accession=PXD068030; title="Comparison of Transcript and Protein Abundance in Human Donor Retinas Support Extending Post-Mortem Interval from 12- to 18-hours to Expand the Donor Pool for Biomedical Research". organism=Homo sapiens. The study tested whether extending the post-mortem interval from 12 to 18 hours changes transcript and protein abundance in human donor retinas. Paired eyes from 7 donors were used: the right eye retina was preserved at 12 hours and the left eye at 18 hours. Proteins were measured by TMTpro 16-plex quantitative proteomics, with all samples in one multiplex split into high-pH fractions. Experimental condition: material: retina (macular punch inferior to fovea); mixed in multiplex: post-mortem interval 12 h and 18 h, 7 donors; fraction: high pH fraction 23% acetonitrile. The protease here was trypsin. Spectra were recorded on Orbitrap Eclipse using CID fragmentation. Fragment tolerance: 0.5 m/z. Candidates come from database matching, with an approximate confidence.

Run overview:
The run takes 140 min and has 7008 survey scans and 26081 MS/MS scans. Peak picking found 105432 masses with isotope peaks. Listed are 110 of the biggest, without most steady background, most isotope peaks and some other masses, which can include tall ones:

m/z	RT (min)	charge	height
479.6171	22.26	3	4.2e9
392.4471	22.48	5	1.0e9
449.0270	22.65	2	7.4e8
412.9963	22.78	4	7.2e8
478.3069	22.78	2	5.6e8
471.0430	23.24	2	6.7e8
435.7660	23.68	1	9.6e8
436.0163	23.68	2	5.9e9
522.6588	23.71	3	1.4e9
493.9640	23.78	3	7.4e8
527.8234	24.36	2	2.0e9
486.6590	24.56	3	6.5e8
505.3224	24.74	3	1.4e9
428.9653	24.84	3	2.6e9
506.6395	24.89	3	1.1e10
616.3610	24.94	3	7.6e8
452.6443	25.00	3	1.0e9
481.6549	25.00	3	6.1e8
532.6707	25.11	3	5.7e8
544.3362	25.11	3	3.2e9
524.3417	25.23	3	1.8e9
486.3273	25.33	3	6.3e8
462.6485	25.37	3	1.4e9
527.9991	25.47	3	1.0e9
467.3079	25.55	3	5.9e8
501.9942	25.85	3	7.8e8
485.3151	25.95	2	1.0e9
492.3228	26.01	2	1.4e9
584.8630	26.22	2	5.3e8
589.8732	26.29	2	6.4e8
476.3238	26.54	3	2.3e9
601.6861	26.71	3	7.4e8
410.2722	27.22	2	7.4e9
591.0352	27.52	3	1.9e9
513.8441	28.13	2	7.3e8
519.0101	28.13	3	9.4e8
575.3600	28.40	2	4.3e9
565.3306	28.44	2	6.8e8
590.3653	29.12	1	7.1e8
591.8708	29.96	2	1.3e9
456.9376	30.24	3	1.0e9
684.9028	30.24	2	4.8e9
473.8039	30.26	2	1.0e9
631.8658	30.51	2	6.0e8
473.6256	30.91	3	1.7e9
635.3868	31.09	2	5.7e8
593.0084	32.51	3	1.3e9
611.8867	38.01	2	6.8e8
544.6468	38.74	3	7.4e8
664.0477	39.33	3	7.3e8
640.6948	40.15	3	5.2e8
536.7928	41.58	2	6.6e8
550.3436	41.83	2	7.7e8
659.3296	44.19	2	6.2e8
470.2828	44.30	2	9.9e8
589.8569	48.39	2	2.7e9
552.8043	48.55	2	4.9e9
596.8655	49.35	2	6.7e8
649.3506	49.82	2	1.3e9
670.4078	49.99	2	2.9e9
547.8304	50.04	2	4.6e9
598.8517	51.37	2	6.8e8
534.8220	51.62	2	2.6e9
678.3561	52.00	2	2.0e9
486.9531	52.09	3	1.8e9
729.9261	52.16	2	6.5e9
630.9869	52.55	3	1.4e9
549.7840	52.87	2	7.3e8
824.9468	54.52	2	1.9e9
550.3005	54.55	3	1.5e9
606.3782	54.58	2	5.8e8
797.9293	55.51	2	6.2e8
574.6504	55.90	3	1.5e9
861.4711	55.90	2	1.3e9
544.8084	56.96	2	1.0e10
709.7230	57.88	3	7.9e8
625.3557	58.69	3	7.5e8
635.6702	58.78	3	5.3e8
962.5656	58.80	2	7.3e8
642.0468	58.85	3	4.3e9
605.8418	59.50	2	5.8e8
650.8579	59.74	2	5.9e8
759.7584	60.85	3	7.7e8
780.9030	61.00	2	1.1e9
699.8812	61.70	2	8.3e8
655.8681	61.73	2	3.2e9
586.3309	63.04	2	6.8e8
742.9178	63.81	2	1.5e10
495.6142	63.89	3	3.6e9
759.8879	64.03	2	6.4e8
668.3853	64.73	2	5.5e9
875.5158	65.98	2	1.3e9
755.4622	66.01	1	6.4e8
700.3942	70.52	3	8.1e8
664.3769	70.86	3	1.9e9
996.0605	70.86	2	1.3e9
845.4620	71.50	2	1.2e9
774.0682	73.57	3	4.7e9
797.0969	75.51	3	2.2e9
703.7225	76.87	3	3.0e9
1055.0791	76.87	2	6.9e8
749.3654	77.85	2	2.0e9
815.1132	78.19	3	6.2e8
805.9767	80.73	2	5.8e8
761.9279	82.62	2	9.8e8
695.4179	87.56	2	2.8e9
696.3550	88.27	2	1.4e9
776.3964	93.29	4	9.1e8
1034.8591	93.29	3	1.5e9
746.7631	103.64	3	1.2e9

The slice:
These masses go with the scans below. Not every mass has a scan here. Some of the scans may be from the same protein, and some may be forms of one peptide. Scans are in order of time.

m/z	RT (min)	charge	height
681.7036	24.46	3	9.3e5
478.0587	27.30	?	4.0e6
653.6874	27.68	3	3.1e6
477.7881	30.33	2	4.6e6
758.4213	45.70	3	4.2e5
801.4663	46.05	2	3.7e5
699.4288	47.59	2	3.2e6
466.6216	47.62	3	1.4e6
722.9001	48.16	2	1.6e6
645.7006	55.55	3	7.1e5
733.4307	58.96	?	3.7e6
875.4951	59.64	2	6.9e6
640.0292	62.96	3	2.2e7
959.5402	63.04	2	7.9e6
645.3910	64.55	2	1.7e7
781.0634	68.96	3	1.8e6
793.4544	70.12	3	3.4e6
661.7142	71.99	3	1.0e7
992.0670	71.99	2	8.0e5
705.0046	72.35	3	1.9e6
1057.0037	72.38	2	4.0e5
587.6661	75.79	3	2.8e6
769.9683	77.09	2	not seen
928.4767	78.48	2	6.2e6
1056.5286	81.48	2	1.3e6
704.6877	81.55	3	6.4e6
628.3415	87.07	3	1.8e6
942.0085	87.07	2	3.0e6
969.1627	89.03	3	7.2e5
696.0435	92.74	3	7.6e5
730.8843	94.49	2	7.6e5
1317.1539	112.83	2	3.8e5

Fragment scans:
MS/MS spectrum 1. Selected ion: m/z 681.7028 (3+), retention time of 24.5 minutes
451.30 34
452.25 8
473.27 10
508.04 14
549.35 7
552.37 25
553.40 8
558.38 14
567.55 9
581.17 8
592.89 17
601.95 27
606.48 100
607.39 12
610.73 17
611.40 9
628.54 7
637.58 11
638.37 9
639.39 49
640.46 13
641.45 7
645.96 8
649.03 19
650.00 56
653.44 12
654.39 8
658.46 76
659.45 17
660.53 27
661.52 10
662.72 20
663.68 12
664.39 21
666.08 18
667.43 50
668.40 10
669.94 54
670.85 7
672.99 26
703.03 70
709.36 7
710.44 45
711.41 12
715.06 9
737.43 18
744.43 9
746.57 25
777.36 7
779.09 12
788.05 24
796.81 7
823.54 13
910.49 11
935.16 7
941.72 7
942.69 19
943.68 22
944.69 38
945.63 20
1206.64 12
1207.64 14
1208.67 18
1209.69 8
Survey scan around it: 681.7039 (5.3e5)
Peaks accounted for: 451.30: y1, 452.25: y1 M+1, 473.27: b7++, 552.37: y2, 553.40: y2 M+1, 558.38: b9-H2O++, 567.55: b9++, 601.95: b10-H2O++, 610.73: b10++, 639.39: y3, 640.46: y3 M+1, 658.46: b11-H2O++, 667.43: b11++, 703.03: b12++, 710.44: y4, 711.41: y4 M+1, 737.43: b13-H2O++, 744.43: b4, 746.57: b13++, 788.05: b14-H2O++, 796.81: b14++, 823.54: y5, 910.49: y6
Candidate sequences:
* [TMTpro]-SSQHGGSSTSLASTK[TMTpro] (confidence 99%)
Source protein: Serine/threonine-protein kinase DCLK1 (DCLK1, O15075)

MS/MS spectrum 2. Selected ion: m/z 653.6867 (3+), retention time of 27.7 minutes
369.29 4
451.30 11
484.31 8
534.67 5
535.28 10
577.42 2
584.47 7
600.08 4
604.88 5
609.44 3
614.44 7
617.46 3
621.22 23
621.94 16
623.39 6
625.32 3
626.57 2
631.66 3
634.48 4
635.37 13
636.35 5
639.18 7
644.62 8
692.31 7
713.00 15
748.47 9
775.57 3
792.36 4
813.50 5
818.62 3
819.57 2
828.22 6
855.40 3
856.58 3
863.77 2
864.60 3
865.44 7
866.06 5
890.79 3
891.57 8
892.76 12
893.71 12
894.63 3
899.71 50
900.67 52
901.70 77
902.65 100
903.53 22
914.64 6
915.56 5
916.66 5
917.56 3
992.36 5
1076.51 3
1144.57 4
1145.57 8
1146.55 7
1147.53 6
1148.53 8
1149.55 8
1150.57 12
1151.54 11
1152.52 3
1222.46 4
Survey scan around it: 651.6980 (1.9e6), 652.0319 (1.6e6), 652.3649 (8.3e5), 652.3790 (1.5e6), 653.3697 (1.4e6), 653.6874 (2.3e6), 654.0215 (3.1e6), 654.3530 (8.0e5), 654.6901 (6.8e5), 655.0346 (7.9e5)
Peaks accounted for: 535.28: y4, 584.47: b5++, 713.00: b7++, 748.47: b8++, 792.36: y6, 891.57: y7, 892.76: b10++, 992.36: y8, 1222.46: y10
Candidate sequences:
* [TMTpro]-K[TMTpro]TETVQEAC[Carbamidomethyl]ER (confidence 90%)
Source protein: DNA fragmentation factor subunit alpha (DFFA, O00273)

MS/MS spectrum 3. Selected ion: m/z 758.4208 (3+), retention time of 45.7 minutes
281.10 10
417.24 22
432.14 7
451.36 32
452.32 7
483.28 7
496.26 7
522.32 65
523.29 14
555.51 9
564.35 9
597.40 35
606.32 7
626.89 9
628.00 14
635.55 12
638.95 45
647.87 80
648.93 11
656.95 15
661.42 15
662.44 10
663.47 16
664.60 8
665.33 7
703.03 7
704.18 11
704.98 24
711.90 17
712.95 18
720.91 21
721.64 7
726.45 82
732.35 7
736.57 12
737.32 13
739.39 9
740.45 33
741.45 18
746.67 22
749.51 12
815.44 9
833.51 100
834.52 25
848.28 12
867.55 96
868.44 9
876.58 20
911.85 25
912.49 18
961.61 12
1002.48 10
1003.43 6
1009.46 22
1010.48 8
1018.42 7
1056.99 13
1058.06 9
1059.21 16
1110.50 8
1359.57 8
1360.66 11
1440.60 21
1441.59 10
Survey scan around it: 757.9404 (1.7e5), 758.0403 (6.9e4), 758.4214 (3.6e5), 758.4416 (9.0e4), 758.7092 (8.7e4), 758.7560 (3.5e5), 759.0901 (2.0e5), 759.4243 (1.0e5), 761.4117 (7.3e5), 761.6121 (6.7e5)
Peaks accounted for: 417.24: y5++, 451.36: y1, 452.32: y1 M+1, 522.32: y2, 523.29: y2 M+1, 597.40: b9-H2O++, 606.32: b9++, 635.55: y3, 647.87: b10-H2O++, 656.95: b10++, 711.90: b11-H2O++, 720.91: b11++, 736.57: y4, 815.44: y5-H2O, 833.51: y5, 834.52: y5 M+1, 867.55: b14-H2O++, 876.58: b14++, 911.85: b15++, 961.61: y6, 1009.46: b7, 1010.48: b7 M+1, 1110.50: b8, 1440.60: b11, 1441.59: b11 M+1
Candidate sequences:
* [TMTpro]-SESNSSITTTQPTIAK[TMTpro] (confidence 99%)
Source protein: Dystonin (DST, Q03001)

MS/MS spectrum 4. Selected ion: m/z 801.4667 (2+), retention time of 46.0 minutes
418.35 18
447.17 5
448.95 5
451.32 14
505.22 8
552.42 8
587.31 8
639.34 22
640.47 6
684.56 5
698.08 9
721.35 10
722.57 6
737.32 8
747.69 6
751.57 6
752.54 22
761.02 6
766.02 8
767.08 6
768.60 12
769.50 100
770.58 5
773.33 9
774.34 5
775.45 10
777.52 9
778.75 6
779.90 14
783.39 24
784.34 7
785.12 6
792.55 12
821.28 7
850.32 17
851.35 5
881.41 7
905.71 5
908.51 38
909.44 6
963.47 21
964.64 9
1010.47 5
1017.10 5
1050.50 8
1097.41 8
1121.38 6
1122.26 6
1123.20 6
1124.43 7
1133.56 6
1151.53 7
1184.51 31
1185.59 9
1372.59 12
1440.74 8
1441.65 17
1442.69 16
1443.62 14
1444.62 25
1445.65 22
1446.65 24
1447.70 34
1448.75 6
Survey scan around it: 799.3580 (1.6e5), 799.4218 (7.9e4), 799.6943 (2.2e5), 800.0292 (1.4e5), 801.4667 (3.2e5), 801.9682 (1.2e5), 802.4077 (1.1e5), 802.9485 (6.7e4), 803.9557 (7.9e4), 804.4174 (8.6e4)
Peaks accounted for: 418.35: b1, 451.32: y1, 505.22: b2, 552.42: y2, 639.34: y3, 640.47: y3 M+1, 721.35: b4, 752.54: y4, 792.55: precursor-H2O++, 850.32: b5, 851.35: b5 M+1, 881.41: y5, 963.47: b6, 964.64: b6 M+1, 1010.47: y6, 1050.50: b7, 1097.41: y7, 1133.56: b8-H2O, 1151.53: b8, 1184.51: y8, 1185.59: y8 M+1
Candidate sequences:
* [TMTpro]-ISSEEISTK[TMTpro] (confidence 99%)
Source protein: Dystonin (DST, Q03001)

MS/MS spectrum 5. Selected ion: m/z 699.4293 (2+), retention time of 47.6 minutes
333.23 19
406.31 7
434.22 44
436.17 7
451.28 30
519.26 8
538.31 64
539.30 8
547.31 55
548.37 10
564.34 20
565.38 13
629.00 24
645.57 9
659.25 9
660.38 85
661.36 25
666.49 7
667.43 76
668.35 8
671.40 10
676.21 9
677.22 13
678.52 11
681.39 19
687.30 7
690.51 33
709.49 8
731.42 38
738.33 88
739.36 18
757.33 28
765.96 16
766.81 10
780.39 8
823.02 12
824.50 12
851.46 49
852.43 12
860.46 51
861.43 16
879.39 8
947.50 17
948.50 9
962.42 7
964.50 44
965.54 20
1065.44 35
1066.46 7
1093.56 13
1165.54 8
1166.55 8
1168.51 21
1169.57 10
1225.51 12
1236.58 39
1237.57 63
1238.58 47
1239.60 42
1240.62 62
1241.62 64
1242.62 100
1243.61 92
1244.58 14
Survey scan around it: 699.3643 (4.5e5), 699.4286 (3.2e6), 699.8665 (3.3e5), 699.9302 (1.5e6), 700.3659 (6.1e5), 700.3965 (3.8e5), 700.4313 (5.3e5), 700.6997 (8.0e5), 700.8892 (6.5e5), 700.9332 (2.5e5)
Peaks accounted for: 406.31: a1, 434.22: b1, 451.28: y1, 519.26: a2, 538.31: y2, 539.30: y2 M+1, 547.31: b2, 548.37: b2 M+1, 660.38: b3, 661.36: b3 M+1, 667.43: y3, 668.35: y3 M+1, 690.51: precursor-H2O++, 731.42: b4, 738.33: y4, 739.36: y4 M+1, 851.46: y5, 852.43: y5 M+1, 860.46: b5, 861.43: b5 M+1, 947.50: b6, 948.50: b6 M+1, 964.50: y6, 965.54: y6 M+1
Candidate sequences:
* [TMTpro]-ELIAESK[TMTpro] (confidence 99%)
Source protein: G-patch domain and KOW motifs-containing protein (GPKOW, Q92917)

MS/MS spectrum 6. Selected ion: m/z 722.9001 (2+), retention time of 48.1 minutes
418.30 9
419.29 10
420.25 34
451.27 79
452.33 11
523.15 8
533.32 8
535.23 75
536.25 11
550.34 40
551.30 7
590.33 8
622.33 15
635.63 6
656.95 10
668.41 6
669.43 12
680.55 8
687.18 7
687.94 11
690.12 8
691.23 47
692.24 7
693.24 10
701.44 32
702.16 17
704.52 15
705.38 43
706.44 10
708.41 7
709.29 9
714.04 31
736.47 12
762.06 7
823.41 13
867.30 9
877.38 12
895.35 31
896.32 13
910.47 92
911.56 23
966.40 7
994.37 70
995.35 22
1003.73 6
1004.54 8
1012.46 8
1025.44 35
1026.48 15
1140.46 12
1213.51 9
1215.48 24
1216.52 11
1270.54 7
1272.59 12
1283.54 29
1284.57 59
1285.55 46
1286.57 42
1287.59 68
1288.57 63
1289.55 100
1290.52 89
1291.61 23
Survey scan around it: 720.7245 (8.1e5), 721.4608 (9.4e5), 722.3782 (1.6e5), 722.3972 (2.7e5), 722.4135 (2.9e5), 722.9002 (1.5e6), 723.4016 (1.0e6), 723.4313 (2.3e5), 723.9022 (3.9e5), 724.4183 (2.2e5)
Peaks accounted for: 420.25: b1, 451.27: y1, 452.33: y1 M+1, 533.32: y2-NH3, 535.23: b2, 536.25: b2 M+1, 550.34: y2, 551.30: y2 M+1, 622.33: b3, 691.23: b4-H2O, 692.24: b4-H2O M+1, 709.29: b4, 714.04: precursor-H2O++, 736.47: y3, 823.41: y4, 877.38: b5-H2O, 895.35: b5, 896.32: b5 M+1, 910.47: y5, 911.56: y5 M+1, 966.40: a6, 994.37: b6, 995.35: b6 M+1, 1025.44: y6, 1026.48: y6 M+1
Candidate sequences:
* [TMTpro]-DDSSWVK[TMTpro] (confidence 99%)
Source protein: Dystonin (DST, Q03001)

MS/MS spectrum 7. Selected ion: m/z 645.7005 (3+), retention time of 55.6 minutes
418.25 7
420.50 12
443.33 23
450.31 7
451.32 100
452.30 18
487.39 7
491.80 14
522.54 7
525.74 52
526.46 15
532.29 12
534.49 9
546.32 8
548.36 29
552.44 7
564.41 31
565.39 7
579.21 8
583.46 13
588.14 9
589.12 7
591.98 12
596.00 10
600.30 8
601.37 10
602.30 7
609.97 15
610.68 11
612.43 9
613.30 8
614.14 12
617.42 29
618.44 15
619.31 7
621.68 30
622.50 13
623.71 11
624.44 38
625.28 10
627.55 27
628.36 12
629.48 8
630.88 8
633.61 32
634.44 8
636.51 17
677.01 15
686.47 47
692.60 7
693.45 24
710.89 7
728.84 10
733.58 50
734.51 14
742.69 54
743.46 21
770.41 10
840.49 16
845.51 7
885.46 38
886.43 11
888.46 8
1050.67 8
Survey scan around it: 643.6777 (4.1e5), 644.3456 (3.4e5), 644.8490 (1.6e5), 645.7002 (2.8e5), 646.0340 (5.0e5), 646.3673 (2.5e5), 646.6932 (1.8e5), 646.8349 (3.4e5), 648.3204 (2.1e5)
Peaks accounted for: 443.33: b5++, 451.32: y1, 452.30: y1 M+1, 491.80: b6++, 525.74: y6++, 548.36: b7++, 564.41: y2, 565.39: y2 M+1, 583.46: y7++, 624.44: b3-H2O, 625.28: b3-H2O M+1, 686.47: b9++, 693.45: y3, 742.69: b10++, 770.41: b4, 840.49: y4, 885.46: b5, 886.43: b5 M+1, 1050.67: y6
Candidate sequences:
* [TMTpro]-HTVQDPLM[Oxidation]ELK[TMTpro] (confidence 99%)
Source protein: Dystonin (DST, Q03001)

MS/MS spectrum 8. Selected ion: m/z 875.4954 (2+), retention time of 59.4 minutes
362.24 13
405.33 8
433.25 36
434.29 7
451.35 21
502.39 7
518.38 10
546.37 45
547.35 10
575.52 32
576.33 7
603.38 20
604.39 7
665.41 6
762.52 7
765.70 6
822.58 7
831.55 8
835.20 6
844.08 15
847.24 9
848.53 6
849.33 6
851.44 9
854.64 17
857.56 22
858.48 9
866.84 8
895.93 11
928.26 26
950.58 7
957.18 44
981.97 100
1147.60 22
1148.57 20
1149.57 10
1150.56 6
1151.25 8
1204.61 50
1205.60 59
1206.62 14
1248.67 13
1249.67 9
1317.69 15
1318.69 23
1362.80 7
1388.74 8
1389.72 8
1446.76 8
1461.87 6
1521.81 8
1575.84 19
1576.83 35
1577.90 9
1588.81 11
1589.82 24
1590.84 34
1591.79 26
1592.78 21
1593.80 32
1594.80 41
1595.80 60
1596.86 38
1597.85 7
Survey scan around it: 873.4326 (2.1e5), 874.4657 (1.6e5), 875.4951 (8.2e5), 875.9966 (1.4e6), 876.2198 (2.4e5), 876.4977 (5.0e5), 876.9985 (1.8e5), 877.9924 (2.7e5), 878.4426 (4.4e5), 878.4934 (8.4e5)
Peaks accounted for: 362.24: b1, 405.33: a2, 433.25: b2, 434.29: b2 M+1, 502.39: y4, 518.38: a3, 546.37: b3, 547.35: b3 M+1, 603.38: b4, 604.39: b4 M+1, 950.58: b7, 1147.60: y10, 1148.57: y10 M+1, 1204.61: y11, 1248.67: b10, 1249.67: b10 M+1, 1317.69: y12, 1388.74: y13, 1389.72: y13 M+1, 1575.84: b13
Candidate sequences:
* [TMTpro]-GAIGPYSQAVLVDR (confidence 99%)
Source protein: 2-iminobutanoate/2-iminopropanoate deaminase (RIDA, P52758)

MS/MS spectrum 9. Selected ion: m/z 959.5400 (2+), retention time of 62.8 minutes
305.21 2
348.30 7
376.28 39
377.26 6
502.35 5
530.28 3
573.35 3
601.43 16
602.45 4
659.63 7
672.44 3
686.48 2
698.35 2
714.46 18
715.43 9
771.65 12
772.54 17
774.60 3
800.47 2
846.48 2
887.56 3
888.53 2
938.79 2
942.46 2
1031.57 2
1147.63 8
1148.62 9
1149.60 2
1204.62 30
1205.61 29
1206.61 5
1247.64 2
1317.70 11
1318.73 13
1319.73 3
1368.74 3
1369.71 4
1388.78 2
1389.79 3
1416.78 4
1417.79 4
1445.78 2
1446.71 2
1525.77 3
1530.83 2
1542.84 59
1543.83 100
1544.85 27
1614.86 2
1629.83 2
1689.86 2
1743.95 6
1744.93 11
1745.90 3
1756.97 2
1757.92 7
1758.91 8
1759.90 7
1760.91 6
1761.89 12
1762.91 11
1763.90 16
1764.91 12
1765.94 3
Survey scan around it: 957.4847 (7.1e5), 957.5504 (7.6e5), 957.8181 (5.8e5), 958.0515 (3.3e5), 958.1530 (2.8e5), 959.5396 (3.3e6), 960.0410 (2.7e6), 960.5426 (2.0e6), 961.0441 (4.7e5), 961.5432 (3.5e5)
Relative to scan 8, this peptide measures about 168.09 Da heavier. Recurring here: that scan's y10 and y11. Moved by the same mass: that scan's b1 to 530.28 (b3 here), b3 to 714.46 (b5 here), b10 to 1416.78 (b12 here), b13 to 1743.95 (b15 here).
Peaks accounted for: 348.30: a1, 376.28: b1, 377.26: b1 M+1, 530.28: b3, 573.35: a4, 601.43: y5 or b4, 672.44: y6, 686.48: a5, 714.46: b5, 715.43: b5 M+1, 771.65: b6 or y15++, 800.47: y7, 887.56: y8, 1031.57: b8, 1147.63: y10, 1204.62: y11, 1317.70: y12 or b11, 1416.78: b12, 1417.79: b12 M+1, 1445.78: y14, 1446.71: y14 M+1, 1525.77: y15-NH3, 1542.84: y15, 1743.95: b15
Candidate sequences:
* [TMTpro]-APGAIGPYSQAVLVDR (confidence 99%)
Source protein: 2-iminobutanoate/2-iminopropanoate deaminase (RIDA, P52758)

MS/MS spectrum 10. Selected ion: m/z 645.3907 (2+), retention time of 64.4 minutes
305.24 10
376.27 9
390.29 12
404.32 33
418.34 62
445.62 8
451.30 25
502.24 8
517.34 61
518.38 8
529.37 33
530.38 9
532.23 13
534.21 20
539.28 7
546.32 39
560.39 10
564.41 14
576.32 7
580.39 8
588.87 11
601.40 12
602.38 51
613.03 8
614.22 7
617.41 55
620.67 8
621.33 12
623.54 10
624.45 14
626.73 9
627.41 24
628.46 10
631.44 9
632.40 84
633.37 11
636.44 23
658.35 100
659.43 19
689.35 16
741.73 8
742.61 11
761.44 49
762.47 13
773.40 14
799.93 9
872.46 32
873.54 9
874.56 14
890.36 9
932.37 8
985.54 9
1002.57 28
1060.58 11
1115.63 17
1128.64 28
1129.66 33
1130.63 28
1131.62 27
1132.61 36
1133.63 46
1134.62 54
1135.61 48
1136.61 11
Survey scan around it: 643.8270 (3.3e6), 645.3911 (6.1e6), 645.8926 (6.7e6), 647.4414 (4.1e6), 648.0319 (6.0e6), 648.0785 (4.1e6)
Peaks accounted for: 390.29: a1, 418.34: b1, 517.34: b2, 518.38: b2 M+1, 529.37: y4, 530.38: y4 M+1, 632.40: b3, 633.37: b3 M+1, 636.44: precursor-H2O++, 658.35: y5, 659.43: y5 M+1, 761.44: b4, 762.47: b4 M+1, 773.40: y6, 872.46: y7, 873.54: y7 M+1, 874.56: b5, 985.54: b6-NH3, 1002.57: b6, 1115.63: b7
Candidate sequences:
* [TMTpro]-LVDELQLR (confidence 99%)
Source protein: Rod outer segment membrane protein 1 (ROM1, Q03395)

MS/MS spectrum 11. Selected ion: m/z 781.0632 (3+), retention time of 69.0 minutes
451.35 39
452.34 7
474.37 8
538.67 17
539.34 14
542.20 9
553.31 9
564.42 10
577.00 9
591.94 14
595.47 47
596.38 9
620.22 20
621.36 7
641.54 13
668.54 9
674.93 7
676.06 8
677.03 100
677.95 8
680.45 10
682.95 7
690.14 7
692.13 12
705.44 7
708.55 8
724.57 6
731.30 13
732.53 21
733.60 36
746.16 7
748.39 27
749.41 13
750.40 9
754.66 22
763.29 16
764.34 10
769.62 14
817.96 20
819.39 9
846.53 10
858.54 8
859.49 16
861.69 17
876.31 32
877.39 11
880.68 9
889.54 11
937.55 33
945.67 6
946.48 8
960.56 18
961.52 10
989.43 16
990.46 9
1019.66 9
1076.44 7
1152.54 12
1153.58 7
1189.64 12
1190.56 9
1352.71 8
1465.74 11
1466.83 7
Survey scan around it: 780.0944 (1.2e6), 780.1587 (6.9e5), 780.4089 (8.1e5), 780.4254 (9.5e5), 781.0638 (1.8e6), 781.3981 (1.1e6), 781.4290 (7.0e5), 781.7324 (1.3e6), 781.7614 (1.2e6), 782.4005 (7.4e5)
Peaks accounted for: 474.37: b5++, 577.00: y9++, 595.47: b7++, 620.22: y5, 621.36: y5 M+1, 677.03: b8++, 705.44: b3, 724.57: b9-H2O++, 731.30: y6-NH3, 733.60: b9++, 748.39: y6, 749.41: y6 M+1, 819.39: b4, 861.69: b11++, 876.31: y7, 877.39: y7 M+1, 989.43: y8, 990.46: y8 M+1, 1019.66: b14++, 1076.44: b6, 1152.54: y9, 1153.58: y9 M+1, 1189.64: b7, 1190.56: b7 M+1, 1352.71: b8, 1465.74: b9, 1466.83: b9 M+1
Candidate sequences:
* [TMTpro]-TLWNQELYIQQDNSER (confidence 99%)
Source protein: G-patch domain and KOW motifs-containing protein (GPKOW, Q92917)

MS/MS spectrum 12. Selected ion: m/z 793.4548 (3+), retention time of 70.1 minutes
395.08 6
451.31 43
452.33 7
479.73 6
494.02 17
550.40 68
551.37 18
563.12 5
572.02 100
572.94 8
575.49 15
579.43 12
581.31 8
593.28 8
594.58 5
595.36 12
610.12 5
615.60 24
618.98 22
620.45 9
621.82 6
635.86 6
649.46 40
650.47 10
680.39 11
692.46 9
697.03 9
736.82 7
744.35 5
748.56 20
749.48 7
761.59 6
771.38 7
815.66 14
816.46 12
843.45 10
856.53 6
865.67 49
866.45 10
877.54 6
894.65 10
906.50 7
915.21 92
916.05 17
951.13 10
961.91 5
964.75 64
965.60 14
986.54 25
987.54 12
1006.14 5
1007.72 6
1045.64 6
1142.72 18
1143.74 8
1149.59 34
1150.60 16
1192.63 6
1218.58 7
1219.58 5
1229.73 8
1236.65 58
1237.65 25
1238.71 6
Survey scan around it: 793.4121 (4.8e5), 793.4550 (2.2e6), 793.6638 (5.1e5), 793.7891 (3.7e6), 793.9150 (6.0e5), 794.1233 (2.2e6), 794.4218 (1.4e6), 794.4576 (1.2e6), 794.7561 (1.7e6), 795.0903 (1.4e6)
Peaks accounted for: 451.31: y1, 452.33: y1 M+1, 494.02: b7++, 550.40: y2, 551.37: y2 M+1, 572.02: y8++, 575.49: b8++, 615.60: y9++, 618.98: b9++, 649.46: y3, 650.47: y3 M+1, 697.03: y10++, 748.56: y4, 749.48: y4 M+1, 856.53: b14-H2O++, 865.67: b14++, 877.54: y5, 915.21: b15++, 964.75: b16++, 986.54: b7, 987.54: b7 M+1, 1045.64: y7, 1142.72: y8, 1143.74: y8 M+1, 1149.59: b8, 1150.60: b8 M+1, 1229.73: y9, 1236.65: b9, 1237.65: b9 M+1
Candidate sequences:
* [TMTpro]-LEEGGPVYSPPAEVVVK[TMTpro] (confidence 99%)
Source protein: Mitochondrial proton/calcium exchanger protein (LETM1, O95202)

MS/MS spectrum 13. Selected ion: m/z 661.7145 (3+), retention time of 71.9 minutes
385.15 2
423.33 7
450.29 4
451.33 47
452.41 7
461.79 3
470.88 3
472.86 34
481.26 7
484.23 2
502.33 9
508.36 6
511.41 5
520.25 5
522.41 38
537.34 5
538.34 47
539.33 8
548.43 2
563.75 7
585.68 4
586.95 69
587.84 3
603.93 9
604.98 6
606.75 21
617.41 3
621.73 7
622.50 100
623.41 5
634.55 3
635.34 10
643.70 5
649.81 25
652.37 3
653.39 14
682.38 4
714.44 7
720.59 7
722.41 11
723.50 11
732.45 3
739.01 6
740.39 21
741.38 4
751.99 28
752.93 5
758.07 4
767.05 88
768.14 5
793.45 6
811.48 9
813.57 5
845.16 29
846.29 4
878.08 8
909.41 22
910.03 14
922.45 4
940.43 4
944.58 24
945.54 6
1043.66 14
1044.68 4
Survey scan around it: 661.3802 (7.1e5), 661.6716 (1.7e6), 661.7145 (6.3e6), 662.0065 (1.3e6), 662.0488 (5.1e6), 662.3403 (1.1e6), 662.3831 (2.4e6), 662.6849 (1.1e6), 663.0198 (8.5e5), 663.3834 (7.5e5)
Peaks accounted for: 451.33: y1, 452.41: y1 M+1, 470.88: y6++, 472.86: b6++, 522.41: b7++, 538.34: y2, 539.33: y2 M+1, 586.95: b8++, 617.41: b3, 622.50: b9++, 635.34: y3-H2O, 653.39: y3, 722.41: y4-H2O, 723.50: b11++, 732.45: b4, 740.39: y4, 741.38: y4 M+1, 767.05: b12++, 793.45: y5-H2O, 811.48: y5, 940.43: y6, 944.58: b6, 945.54: b6 M+1, 1043.66: b7, 1044.68: b7 M+1
Candidate sequences:
* [TMTpro]-LAQDLVVEASDSK[TMTpro] (confidence 99%)
Source protein: Dystonin (DST, Q03001)

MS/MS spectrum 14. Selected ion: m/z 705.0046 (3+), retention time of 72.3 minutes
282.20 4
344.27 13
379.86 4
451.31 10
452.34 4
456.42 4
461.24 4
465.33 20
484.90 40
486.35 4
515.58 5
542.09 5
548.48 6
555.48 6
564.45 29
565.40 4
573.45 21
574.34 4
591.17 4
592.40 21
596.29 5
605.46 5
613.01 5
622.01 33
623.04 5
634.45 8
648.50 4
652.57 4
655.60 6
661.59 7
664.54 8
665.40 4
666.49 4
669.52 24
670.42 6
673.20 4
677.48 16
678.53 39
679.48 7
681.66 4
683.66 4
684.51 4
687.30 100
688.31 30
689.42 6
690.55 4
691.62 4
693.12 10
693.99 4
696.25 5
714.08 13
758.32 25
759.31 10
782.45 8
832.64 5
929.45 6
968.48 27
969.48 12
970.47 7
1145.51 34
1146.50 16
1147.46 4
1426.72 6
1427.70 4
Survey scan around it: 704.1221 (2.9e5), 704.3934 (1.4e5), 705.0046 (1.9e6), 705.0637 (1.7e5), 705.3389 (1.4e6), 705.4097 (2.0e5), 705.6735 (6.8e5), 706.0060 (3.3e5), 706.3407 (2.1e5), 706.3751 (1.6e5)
Peaks accounted for: 344.27: y6++, 379.86: y7++, 461.24: y4, 465.33: b5++, 484.90: y9++, 573.45: b7++, 596.29: b3, 622.01: b8++, 666.49: y12++, 669.52: b9-H2O++, 678.53: b9++, 687.30: y6, 688.31: y6 M+1, 714.08: b10++, 758.32: y7, 782.45: b4, 929.45: b5, 968.48: y9, 969.48: y9 M+1, 1145.51: b7, 1146.50: b7 M+1, 1426.72: b10, 1427.70: b10 M+1
Candidate sequences:
* [TMTpro]-FGSWM[Oxidation]TDPLAPEGDNR (confidence 99%)
Source protein: Noelin (OLFM1, Q99784)

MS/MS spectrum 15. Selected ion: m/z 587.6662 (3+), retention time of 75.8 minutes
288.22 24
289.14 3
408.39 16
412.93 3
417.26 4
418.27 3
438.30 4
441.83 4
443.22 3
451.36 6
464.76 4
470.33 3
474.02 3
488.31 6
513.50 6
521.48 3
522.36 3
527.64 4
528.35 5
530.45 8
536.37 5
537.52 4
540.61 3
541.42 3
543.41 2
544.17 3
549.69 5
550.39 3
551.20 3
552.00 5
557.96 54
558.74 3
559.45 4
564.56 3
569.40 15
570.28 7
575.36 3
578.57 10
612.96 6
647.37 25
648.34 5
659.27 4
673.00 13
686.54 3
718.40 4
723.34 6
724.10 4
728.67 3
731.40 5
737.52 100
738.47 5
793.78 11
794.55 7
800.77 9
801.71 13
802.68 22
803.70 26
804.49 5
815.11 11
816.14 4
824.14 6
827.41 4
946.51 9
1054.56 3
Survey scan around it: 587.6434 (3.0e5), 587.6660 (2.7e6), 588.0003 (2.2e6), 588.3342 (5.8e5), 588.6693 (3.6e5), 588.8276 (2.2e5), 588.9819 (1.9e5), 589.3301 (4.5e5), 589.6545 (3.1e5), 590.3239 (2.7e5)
Peaks accounted for: 288.22: y2, 408.39: y6++, 417.26: y3, 552.00: b7++, 557.96: y9++, 647.37: b3, 648.34: b3 M+1, 659.27: y5, 673.00: b9++, 718.40: b4, 737.52: b10++, 793.78: b11++, 946.51: b6
Candidate sequences:
* [TMTpro]-LNDALDRLEELR (confidence 99%)
Source protein: Dystonin (DST, Q03001)

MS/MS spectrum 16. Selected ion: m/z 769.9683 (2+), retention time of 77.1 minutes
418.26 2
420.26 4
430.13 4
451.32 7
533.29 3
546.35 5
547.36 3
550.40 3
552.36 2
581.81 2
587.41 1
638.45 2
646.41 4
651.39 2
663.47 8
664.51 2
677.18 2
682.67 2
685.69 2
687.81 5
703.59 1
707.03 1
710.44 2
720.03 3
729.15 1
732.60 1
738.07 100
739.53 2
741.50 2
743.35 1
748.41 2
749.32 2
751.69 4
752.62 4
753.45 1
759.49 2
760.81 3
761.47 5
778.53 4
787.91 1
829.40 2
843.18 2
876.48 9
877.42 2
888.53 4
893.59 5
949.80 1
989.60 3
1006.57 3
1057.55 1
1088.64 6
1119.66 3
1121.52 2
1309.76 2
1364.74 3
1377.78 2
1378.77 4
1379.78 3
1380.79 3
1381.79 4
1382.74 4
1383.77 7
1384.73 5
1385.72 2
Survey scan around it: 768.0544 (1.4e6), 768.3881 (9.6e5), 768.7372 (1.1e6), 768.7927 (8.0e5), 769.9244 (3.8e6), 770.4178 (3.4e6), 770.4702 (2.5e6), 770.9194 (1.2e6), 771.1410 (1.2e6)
Peaks accounted for: 420.26: b1, 451.32: y1, 550.40: y2, 646.41: b3, 663.47: y3, 664.51: y3 M+1, 778.53: y4, 876.48: b5, 877.42: b5 M+1, 893.59: y5, 1006.57: y6, 1088.64: b7, 1119.66: y7
Candidate sequences:
* [TMTpro]-DIIDDLVK[TMTpro] (confidence 99%)
Source protein: Dystonin (DST, Q03001)

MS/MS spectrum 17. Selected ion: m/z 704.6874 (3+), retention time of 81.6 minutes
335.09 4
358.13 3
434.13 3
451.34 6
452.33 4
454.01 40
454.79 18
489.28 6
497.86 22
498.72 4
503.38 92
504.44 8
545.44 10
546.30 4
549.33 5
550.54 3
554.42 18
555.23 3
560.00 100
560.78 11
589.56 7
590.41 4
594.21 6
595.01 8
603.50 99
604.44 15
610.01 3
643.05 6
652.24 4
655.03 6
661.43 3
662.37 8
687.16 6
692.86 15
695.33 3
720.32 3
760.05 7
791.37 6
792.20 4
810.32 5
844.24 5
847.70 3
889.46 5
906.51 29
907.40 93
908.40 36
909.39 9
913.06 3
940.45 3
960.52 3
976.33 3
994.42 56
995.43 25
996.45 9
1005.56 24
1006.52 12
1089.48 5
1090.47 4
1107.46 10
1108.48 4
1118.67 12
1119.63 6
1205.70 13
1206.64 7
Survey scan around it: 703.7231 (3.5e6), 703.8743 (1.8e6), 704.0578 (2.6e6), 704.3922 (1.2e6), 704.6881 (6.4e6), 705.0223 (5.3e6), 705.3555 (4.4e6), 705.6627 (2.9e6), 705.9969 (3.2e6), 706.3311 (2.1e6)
Peaks accounted for: 335.09: y2, 434.13: y3, 454.01: y7++ or b5++, 497.86: y8++, 503.38: b6++, 545.44: y9-H2O++, 549.33: b2, 554.42: y9++, 560.00: b7++, 594.21: y4, 603.50: b8++, 661.43: y11++, 662.37: b3, 695.33: y5, 760.05: b11++, 810.32: y6, 906.51: b5, 907.40: y7, 908.40: y7 M+1, 960.52: b14-H2O++, 994.42: y8, 995.43: y8 M+1, 1005.56: b6, 1006.52: b6 M+1, 1089.48: y9-H2O, 1107.46: y9, 1108.48: y9 M+1, 1118.67: b7, 1119.63: b7 M+1, 1205.70: b8
Candidate sequences:
* [TMTpro]-MIIEDVLSPDTC[Carbamidomethyl]VC[Carbamidomethyl]R (confidence 99%)
Source protein: G-patch domain and KOW motifs-containing protein (GPKOW, Q92917)

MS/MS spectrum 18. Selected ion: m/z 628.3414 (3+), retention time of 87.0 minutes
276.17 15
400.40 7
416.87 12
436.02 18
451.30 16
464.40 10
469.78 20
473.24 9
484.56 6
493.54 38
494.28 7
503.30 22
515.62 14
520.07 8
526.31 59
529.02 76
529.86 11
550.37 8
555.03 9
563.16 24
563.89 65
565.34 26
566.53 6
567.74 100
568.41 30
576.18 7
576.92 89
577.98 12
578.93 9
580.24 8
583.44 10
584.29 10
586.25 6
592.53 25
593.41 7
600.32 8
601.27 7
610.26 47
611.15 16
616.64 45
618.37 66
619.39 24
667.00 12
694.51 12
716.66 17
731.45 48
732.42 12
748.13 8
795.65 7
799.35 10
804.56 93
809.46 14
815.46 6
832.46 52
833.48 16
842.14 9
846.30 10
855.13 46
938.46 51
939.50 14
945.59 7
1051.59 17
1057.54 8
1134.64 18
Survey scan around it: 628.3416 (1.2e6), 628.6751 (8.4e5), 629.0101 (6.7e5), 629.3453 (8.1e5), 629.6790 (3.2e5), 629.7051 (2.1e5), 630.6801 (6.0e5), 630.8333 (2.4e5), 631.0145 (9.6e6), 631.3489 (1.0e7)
Peaks accounted for: 276.17: y2, 416.87: y7++, 464.40: y8-H2O++, 473.24: y8++, 503.30: y4, 526.31: b6++, 565.34: b2, 566.53: b2 M+1, 567.74: b7-H2O++, 576.92: b7++, 586.25: y10-H2O++, 600.32: y5-H2O, 618.37: y5, 619.39: y5 M+1, 694.51: b3, 731.45: y6, 732.42: y6 M+1, 748.13: b10++, 795.65: b11-H2O++, 804.56: b11++, 809.46: b4, 815.46: y7-NH3, 832.46: y7, 833.48: y7 M+1, 855.13: b12++, 938.46: b5, 939.50: b5 M+1, 945.59: y8, 1051.59: b6, 1057.54: y9-NH3, 1134.64: b7-H2O
Candidate sequences:
* [TMTpro]-LFEDELTLDNLTR (confidence 99%)
Source protein: Mitochondrial proton/calcium exchanger protein (LETM1, O95202)

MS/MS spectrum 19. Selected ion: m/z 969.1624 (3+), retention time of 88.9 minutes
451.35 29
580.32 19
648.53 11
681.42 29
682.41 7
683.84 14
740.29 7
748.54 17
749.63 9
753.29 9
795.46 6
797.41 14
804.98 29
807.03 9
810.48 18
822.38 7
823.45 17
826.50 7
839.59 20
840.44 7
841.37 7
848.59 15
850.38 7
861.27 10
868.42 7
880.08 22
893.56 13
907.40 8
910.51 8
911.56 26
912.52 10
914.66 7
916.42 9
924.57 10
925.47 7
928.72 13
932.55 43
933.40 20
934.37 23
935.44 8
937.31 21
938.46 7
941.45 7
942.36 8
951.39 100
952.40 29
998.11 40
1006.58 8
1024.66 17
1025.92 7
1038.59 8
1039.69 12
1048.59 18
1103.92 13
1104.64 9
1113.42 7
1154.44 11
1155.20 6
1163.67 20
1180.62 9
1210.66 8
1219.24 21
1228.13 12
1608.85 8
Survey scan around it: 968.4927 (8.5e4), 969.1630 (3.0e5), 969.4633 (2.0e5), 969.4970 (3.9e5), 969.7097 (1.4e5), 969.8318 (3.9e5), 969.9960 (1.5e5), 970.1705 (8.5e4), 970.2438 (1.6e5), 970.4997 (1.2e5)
Peaks accounted for: 451.35: y1, 580.32: y2, 648.53: b3 or b9++, 681.42: y3, 682.41: y3 M+1, 683.84: b10++, 748.54: b11++, 795.46: b4, 804.98: b12++, 810.48: y4, 839.59: b13-H2O++, 848.59: b13++, 893.56: y5-H2O, 910.51: b5, 911.56: y5, 912.52: y5 M+1, 932.55: b14-H2O++, 934.37: y14++, 941.45: b14++, 998.11: b15++, 1006.58: y6-H2O, 1024.66: y6, 1038.59: b6, 1039.69: b16-H2O++, 1048.59: b16++, 1163.67: b18++ or b8-NH3, 1180.62: b8, 1210.66: y7, 1219.24: b19-H2O++, 1228.13: b19++, 1608.85: b12
Candidate sequences:
* [TMTpro]-SQQFDQAADAELSWITETEK[TMTpro] (confidence 99%)
Source protein: Dystonin (DST, Q03001)

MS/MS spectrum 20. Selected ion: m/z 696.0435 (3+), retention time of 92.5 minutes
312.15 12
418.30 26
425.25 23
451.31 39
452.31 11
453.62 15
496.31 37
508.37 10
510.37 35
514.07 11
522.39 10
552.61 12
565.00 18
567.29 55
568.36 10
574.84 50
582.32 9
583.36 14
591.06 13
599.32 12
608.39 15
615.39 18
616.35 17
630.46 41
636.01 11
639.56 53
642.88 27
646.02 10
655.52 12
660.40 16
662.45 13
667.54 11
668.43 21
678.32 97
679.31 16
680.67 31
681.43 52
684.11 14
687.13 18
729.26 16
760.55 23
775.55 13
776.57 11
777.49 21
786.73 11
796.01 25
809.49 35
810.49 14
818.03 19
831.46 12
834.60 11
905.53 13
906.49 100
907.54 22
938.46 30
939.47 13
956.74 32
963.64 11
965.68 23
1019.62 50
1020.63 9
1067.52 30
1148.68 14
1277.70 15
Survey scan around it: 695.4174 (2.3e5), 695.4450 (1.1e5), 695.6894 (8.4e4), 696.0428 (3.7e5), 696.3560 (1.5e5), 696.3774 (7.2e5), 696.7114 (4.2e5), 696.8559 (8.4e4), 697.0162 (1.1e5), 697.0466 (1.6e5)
Peaks accounted for: 312.15: y2, 418.30: b1, 425.25: y3, 496.31: y4, 510.37: b6++, 567.29: y5, 568.36: y5 M+1, 574.84: b7++, 591.06: y10++, 630.46: b3 or b8-H2O++, 639.56: b8++, 655.52: y11++, 678.32: y6-H2O, 760.55: b10++, 777.49: b4, 796.01: b11++, 809.49: y7, 810.49: y7 M+1, 831.46: b12++, 906.49: b5, 907.54: b5 M+1, 938.46: y8, 939.47: y8 M+1, 956.74: b14++, 1019.62: b6, 1020.63: b6 M+1, 1067.52: y9, 1148.68: b7, 1277.70: b8
Candidate sequences:
* [TMTpro]-LPDFEIEELEAALHR (confidence 99%)
Source protein: Chromatin remodeling regulator CECR2 (CECR2, Q9BXF3)

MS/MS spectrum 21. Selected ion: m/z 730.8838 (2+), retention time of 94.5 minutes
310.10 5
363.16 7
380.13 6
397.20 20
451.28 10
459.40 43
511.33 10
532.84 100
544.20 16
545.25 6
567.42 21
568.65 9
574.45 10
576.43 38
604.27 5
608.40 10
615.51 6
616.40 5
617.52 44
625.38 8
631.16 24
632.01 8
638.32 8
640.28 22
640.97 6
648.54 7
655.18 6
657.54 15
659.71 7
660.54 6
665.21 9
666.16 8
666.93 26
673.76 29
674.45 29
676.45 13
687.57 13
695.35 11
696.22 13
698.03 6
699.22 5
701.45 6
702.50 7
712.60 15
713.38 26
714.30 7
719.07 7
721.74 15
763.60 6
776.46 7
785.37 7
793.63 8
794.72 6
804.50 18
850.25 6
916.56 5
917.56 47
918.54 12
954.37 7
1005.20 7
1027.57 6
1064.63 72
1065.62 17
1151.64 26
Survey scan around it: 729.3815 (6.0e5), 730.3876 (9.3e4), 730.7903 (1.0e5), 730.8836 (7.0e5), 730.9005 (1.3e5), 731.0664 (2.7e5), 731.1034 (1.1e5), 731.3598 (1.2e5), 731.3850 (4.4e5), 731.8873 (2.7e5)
Peaks accounted for: 310.10: y2, 380.13: y3-NH3, 397.20: y3, 544.20: y4, 545.25: y4 M+1, 648.54: a3, 676.45: b3, 721.74: precursor-H2O++, 776.46: a4, 785.37: y6, 804.50: b4, 917.56: b5, 918.54: b5 M+1, 1027.57: y8, 1064.63: b6, 1065.62: b6 M+1, 1151.64: b7
Candidate sequences:
* [TMTpro]-ELEQLFSQY (confidence 99%)
Source protein: ELAV-like protein 4 (ELAVL4, P26378) (or a close relative)

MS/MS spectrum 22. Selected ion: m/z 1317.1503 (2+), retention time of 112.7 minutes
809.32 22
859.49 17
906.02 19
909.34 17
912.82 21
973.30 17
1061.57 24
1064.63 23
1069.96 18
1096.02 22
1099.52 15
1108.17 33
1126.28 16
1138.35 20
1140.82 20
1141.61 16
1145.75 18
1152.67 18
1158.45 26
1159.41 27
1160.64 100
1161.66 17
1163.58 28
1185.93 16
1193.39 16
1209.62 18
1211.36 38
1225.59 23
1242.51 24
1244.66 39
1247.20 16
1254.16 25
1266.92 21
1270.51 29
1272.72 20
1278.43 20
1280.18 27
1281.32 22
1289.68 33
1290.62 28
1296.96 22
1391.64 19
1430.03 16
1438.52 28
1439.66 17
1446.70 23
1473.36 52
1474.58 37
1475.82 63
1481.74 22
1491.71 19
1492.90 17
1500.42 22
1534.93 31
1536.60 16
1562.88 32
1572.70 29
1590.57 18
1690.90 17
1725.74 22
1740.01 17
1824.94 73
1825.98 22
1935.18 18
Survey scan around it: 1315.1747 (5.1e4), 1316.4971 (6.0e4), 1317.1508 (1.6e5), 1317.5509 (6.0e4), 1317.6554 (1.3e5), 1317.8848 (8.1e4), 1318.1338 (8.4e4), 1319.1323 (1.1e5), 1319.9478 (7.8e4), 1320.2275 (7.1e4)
Peaks accounted for: 809.32: y7, 1061.57: b7, 1158.45: y10, 1160.64: b8, 1161.66: b8 M+1, 1272.72: b9-NH3, 1289.68: b9, 1290.62: b9 M+1, 1475.82: b11, 1562.88: b12, 1572.70: y14, 1725.74: b13, 1824.94: b14, 1825.98: b14 M+1
Candidate sequences:
* [TMTpro]-ISSLDQLVEGESYVC[Carbamidomethyl]GSIEPF (confidence 65%)
* another sequence or form (confidence 35%)
Source protein: Serine/threonine-protein kinase DCLK1 (DCLK1, O15075), if the peptide is right

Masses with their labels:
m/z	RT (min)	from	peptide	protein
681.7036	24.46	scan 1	[TMTpro]-SSQHGGSSTSLASTK[TMTpro]	DCLK1
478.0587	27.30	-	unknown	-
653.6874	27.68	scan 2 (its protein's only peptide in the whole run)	[TMTpro]-K[TMTpro]TETVQEAC[Carbamidomethyl]ER	DFFA (rests on one peptide)
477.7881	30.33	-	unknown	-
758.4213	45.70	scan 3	[TMTpro]-SESNSSITTTQPTIAK[TMTpro]	DST
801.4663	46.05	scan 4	[TMTpro]-ISSEEISTK[TMTpro]	DST
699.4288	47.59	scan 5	[TMTpro]-ELIAESK[TMTpro]	GPKOW
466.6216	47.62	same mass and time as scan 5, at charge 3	[TMTpro]-ELIAESK[TMTpro]	GPKOW
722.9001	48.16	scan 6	[TMTpro]-DDSSWVK[TMTpro]	DST
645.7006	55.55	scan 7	[TMTpro]-HTVQDPLM[Oxidation]ELK[TMTpro]	DST
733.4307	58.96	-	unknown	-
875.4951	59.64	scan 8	[TMTpro]-GAIGPYSQAVLVDR	RIDA
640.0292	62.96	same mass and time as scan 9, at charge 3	[TMTpro]-APGAIGPYSQAVLVDR	RIDA
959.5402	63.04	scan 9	[TMTpro]-APGAIGPYSQAVLVDR	RIDA
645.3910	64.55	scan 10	[TMTpro]-LVDELQLR	ROM1
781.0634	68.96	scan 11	[TMTpro]-TLWNQELYIQQDNSER	GPKOW
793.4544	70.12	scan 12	[TMTpro]-LEEGGPVYSPPAEVVVK[TMTpro]	LETM1
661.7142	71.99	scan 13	[TMTpro]-LAQDLVVEASDSK[TMTpro]	DST
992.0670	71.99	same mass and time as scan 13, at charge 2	[TMTpro]-LAQDLVVEASDSK[TMTpro]	DST
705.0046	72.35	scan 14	[TMTpro]-FGSWM[Oxidation]TDPLAPEGDNR	OLFM1
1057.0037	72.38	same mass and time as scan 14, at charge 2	[TMTpro]-FGSWM[Oxidation]TDPLAPEGDNR	OLFM1
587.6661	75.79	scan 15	[TMTpro]-LNDALDRLEELR	DST
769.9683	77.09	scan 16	[TMTpro]-DIIDDLVK[TMTpro]	DST
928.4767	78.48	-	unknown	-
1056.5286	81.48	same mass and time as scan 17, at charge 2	[TMTpro]-MIIEDVLSPDTC[Carbamidomethyl]VC[Carbamidomethyl]R	GPKOW
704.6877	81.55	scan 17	[TMTpro]-MIIEDVLSPDTC[Carbamidomethyl]VC[Carbamidomethyl]R	GPKOW
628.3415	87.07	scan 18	[TMTpro]-LFEDELTLDNLTR	LETM1
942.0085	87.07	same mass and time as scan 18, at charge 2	[TMTpro]-LFEDELTLDNLTR	LETM1
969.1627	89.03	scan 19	[TMTpro]-SQQFDQAADAELSWITETEK[TMTpro]	DST
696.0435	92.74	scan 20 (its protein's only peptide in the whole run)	[TMTpro]-LPDFEIEELEAALHR	CECR2 (rests on one peptide)
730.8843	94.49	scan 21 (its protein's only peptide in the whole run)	[TMTpro]-ELEQLFSQY	ELAVL4 (or a close relative) (rests on one peptide)
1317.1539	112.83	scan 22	[TMTpro]-ISSLDQLVEGESYVC[Carbamidomethyl]GSIEPF (uncertain)	DCLK1, if the peptide is right

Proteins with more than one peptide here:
- Scans 3, 4, 6, 7, 13, 15, 16 and 19: 8 peptides of Dystonin (DST, Q03001). These scans cover residues 1476-1484, 5124-5136, 5830-5849, 5883-5890, 6345-6355, 6887-6893, 7166-7177 and 7362-7377 of its 7570 residues.
- Scans 5, 11 and 17: 3 peptides of G-patch domain and KOW motifs-containing protein (GPKOW, Q92917). These scans cover residues 107-113, 316-331 and 381-395 of its 476 residues.
- Scans 8 and 9: 2 peptides of 2-iminobutanoate/2-iminopropanoate deaminase (RIDA, P52758). These scans cover residues 14-29 of its 137 residues.
- Scans 12 and 18: 2 peptides of Mitochondrial proton/calcium exchanger protein (LETM1, O95202). These scans cover residues 134-150 and 311-323 of its 739 residues.